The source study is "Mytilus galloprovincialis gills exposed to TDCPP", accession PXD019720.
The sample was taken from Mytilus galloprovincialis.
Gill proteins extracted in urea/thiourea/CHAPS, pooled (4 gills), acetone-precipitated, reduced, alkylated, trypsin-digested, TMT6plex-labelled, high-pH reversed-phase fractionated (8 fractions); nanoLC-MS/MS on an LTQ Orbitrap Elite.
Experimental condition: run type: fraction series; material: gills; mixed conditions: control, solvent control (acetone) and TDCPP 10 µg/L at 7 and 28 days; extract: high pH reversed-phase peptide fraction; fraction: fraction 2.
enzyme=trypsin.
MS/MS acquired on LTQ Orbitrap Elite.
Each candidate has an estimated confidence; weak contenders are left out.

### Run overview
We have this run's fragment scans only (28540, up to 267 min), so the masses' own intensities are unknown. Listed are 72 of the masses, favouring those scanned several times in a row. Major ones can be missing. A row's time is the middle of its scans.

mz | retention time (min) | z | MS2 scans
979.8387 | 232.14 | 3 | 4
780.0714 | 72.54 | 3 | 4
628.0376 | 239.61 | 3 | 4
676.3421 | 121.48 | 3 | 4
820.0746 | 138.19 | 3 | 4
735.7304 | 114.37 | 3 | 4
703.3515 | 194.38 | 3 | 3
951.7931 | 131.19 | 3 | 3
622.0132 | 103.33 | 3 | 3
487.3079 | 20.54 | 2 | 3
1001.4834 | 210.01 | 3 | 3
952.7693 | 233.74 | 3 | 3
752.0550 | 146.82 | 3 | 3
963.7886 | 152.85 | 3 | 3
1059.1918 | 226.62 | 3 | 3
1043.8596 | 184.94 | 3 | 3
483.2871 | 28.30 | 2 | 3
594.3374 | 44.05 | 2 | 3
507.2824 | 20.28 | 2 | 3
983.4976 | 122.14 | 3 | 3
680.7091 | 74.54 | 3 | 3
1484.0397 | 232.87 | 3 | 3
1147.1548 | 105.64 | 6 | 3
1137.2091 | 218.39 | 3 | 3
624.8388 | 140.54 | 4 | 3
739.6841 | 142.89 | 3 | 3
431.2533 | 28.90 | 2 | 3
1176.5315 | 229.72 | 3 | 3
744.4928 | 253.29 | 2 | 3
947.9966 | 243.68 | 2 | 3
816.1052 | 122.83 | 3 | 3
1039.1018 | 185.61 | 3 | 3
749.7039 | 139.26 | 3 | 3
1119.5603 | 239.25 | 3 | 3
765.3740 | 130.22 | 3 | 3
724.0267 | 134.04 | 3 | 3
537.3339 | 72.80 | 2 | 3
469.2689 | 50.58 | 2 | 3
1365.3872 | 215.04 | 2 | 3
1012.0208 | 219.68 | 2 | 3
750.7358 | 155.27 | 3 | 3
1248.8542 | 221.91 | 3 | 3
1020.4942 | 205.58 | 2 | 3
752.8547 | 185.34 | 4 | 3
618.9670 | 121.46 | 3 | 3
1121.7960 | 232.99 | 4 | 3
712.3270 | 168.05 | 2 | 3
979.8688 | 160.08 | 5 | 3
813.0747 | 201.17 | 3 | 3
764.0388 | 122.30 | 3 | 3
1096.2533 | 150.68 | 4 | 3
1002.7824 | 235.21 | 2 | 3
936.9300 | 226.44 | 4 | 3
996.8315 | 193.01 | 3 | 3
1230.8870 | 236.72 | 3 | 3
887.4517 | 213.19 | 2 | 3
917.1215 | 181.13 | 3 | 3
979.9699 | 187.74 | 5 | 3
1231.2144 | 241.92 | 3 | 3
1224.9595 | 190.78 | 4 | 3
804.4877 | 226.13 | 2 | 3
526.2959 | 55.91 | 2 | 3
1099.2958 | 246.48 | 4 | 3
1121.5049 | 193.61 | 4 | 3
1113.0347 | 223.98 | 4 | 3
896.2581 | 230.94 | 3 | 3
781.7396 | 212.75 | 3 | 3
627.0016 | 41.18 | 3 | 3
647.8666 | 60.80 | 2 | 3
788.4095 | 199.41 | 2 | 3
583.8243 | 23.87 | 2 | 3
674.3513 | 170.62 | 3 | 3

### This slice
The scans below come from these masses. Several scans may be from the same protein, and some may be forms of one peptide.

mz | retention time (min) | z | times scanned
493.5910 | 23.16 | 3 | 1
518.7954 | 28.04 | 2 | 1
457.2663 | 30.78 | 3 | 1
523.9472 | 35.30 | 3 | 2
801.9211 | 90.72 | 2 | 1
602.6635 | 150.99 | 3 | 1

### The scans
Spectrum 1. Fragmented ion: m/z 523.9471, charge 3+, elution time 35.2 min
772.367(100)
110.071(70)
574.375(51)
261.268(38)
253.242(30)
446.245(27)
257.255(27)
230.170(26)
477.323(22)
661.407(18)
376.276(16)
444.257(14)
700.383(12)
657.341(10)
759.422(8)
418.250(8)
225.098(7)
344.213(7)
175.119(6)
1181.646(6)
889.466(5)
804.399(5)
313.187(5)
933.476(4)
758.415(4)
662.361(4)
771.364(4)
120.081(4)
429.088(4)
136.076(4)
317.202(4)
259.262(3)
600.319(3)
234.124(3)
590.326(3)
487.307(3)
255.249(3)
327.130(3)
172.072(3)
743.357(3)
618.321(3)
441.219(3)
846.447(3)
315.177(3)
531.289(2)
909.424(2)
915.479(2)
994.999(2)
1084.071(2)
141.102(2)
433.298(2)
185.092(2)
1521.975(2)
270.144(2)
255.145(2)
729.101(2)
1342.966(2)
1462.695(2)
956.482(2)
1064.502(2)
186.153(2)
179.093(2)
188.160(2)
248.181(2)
Candidate: [TMT6plex]-SEPGGDHSPTK[TMT6plex] (near certain, 99%)
From: WD repeat-containing protein 63 (MGAL_10B057139, A0A8B6FPZ4)
Fragment assignments: 110.07 imm H, 185.09 int SP, 225.10 int HS, 230.17 intact tag, 317.20 b(1), 327.13 int PGGD, 376.28 y(1), 418.25 a(2), 446.25 b(2), 477.32 y(2), 574.38 y(3), 600.32 b(4), 657.34 b(5), 661.41 y(4), 772.37 b(6), 909.42 b(7)

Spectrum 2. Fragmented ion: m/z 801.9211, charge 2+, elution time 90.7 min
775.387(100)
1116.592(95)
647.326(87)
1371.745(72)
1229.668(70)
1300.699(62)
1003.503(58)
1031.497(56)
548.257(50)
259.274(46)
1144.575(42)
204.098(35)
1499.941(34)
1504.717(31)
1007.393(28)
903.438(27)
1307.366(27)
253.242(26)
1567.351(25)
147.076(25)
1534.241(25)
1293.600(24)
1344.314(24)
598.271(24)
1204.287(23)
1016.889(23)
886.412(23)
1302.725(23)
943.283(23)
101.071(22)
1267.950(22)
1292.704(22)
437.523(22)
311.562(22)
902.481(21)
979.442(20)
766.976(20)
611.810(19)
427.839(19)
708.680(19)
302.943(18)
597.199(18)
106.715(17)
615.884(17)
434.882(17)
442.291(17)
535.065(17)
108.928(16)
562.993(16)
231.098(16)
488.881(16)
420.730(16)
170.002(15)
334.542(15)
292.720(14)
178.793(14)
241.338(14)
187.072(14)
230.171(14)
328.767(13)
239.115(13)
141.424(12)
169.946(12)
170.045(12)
Candidate: RNNYVQQQLLAAGQ (near certain, 99%)
From: Uncharacterized protein (MGAL_10B009236, A0A8B6CCQ9)
Fragment assignments: 101.07 imm Q, 147.08 y(1), 187.07 y(2)-NH3, 204.10 y(2), 548.26 b(4), 647.33 b(5), 775.39 b(6), 886.41 b(7)-NH3, 903.44 b(7), 1003.50 a(8), 1031.50 b(8), 1116.59 a(9), 1144.58 b(9)

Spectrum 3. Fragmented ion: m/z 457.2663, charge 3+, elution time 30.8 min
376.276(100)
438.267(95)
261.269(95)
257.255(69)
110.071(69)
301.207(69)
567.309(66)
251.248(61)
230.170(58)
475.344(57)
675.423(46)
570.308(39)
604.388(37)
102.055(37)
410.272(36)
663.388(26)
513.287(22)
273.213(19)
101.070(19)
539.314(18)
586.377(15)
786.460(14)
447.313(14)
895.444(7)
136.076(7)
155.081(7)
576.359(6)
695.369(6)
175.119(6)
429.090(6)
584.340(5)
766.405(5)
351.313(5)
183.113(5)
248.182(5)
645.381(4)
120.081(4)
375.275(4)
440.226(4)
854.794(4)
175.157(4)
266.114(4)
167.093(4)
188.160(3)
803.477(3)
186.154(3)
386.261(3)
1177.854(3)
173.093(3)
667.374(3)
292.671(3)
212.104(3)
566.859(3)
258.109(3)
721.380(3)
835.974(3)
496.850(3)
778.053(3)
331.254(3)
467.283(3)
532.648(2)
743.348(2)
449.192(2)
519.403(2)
Candidate: [TMT6plex]-AHEQAEVK[TMT6plex] (near certain, 99%)
From: Dynein heavy chain, axonemal (MGAL_10B089675, A0A8B6FDU3)
Fragment assignments: 101.07 imm Q, 102.06 imm E, 110.07 imm H, 230.17 intact tag, 258.11 int EQ, 273.21 a(1), 301.21 b(1), 376.28 y(1), 410.27 a(2), 438.27 b(2), 475.34 y(2), 539.31 a(3), 567.31 b(3), 586.38 y(3)-H2O, 604.39 y(3), 667.37 a(4), 675.42 y(4), 695.37 b(4), 766.41 b(5), 786.46 y(5)-NH3, 803.48 y(5), 895.44 b(6)

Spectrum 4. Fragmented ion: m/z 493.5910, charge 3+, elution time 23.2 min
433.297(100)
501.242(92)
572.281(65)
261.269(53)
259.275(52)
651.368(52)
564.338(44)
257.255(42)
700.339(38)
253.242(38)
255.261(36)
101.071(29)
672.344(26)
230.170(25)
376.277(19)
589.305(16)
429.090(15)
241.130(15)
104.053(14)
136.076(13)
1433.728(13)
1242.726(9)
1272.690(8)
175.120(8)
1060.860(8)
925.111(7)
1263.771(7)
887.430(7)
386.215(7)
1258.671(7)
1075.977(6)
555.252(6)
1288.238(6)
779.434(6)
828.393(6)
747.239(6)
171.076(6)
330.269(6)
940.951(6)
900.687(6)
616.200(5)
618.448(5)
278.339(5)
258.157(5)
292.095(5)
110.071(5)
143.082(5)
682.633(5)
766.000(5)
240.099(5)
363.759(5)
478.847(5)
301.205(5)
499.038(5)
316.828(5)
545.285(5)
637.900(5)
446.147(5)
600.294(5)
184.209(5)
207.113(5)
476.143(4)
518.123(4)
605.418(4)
Candidate: TRQDAQQSMGK[TMT6plex] (near certain, 99%)
From: UTP--glucose-1-phosphate uridylyltransferase (MGAL_10B071031, A0A8B6ET33)
Fragment assignments: 101.07 imm Q, 104.05 imm M, 230.17 intact tag, 241.13 b(2)-NH3, 258.16 b(2), 376.28 y(1), 386.22 b(3), 433.30 y(2), 501.24 b(4), 555.25 b(5)-NH3, 564.34 y(3), 572.28 b(5), 651.37 y(4), 672.34 a(6), 700.34 b(6), 779.43 y(5), 828.39 b(7)

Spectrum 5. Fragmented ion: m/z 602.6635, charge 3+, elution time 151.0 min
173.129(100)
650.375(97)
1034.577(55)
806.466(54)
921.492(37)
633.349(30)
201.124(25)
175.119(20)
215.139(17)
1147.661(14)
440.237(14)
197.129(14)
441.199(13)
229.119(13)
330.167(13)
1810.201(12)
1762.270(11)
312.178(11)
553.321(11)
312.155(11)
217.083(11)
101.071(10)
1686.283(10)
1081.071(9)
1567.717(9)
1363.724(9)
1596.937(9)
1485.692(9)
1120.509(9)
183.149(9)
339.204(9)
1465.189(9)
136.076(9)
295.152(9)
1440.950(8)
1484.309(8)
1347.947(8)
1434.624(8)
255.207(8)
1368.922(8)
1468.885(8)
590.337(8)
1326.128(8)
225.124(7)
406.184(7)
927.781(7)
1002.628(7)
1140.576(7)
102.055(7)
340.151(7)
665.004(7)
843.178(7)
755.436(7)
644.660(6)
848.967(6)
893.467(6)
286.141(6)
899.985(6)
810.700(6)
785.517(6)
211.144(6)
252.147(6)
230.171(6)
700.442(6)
Candidate: TVELDTLLDGVPIQHR (near certain, 99%)
From: Actin-modulator (MGAL_10B092197A, A0A8B6E885)
Fragment assignments: 101.07 imm Q, 102.06 imm E, 173.13 a(2), 175.12 y(1), 183.15 int PI-CO, 197.13 int VP, 201.12 b(2), 211.14 int PI, 215.14 int TL, 217.08 int DT, 229.12 int VE, 286.14 int LDG, 295.15 y(2)-NH3, 312.16 b(3)-H2O, 312.18 y(2), 330.17 b(3), 339.20 int PIQ, 440.24 y(3), 553.32 y(4), 633.35 y(5)-NH3, 650.38 y(5), 806.47 y(7), 921.49 y(8), 1034.58 y(9), 1147.66 y(10), 1363.72 y(12)

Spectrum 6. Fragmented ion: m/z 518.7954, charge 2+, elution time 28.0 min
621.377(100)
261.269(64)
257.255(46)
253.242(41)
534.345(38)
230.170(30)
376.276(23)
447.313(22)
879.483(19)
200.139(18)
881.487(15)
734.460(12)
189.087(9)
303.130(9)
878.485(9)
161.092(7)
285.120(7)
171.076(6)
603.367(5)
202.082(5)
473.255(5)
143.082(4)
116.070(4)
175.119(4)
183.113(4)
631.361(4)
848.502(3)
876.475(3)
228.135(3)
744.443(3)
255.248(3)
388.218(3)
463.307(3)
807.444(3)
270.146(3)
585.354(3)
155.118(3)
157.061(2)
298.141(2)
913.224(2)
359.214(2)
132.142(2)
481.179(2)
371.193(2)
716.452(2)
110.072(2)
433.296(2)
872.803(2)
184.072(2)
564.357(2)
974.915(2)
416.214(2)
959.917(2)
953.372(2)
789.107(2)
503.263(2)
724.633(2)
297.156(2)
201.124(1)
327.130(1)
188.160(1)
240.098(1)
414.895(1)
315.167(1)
Candidate: TSNISSAK[TMT6plex] (near certain, 99%)
From: SAP domain-containing ribonucleoprotein (MGAL_10B071149, A0A8B6HJ30)
Fragment assignments: 161.09 a(2), 171.08 b(2)-H2O, 183.11 int IS-H2O, 184.07 int SN-H2O, 189.09 b(2), 200.14 int NI-CO, 201.12 int IS, 202.08 int SN, 228.14 int NI, 230.17 intact tag, 285.12 b(3)-H2O, 297.16 int SNI-H2O, 303.13 b(3), 315.17 int SNI, 376.28 y(1), 388.22 a(4), 416.21 b(4), 447.31 y(2), 534.35 y(3), 603.37 y(4)-H2O, 621.38 y(4), 716.45 y(5)-H2O, 734.46 y(5), 848.50 y(6)

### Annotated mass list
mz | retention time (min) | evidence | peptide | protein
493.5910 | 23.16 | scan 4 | TRQDAQQSMGK[TMT6plex] | UTP--glucose-1-phosphate uridylyltransferase (A0A8B6ET33)
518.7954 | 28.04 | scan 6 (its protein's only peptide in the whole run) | TSNISSAK[TMT6plex] | SAP domain-containing ribonucleoprotein (A0A8B6HJ30) (rests on one peptide)
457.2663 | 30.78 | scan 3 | [TMT6plex]-AHEQAEVK[TMT6plex] | Dynein heavy chain, axonemal (A0A8B6FDU3)
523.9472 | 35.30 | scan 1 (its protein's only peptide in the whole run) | [TMT6plex]-SEPGGDHSPTK[TMT6plex] | WD repeat-containing protein 63 (A0A8B6FPZ4) (rests on one peptide)
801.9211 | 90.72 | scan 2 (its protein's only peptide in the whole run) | RNNYVQQQLLAAGQ | Uncharacterized protein (A0A8B6CCQ9) (rests on one peptide)
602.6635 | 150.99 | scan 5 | TVELDTLLDGVPIQHR | Actin-modulator (A0A8B6E885)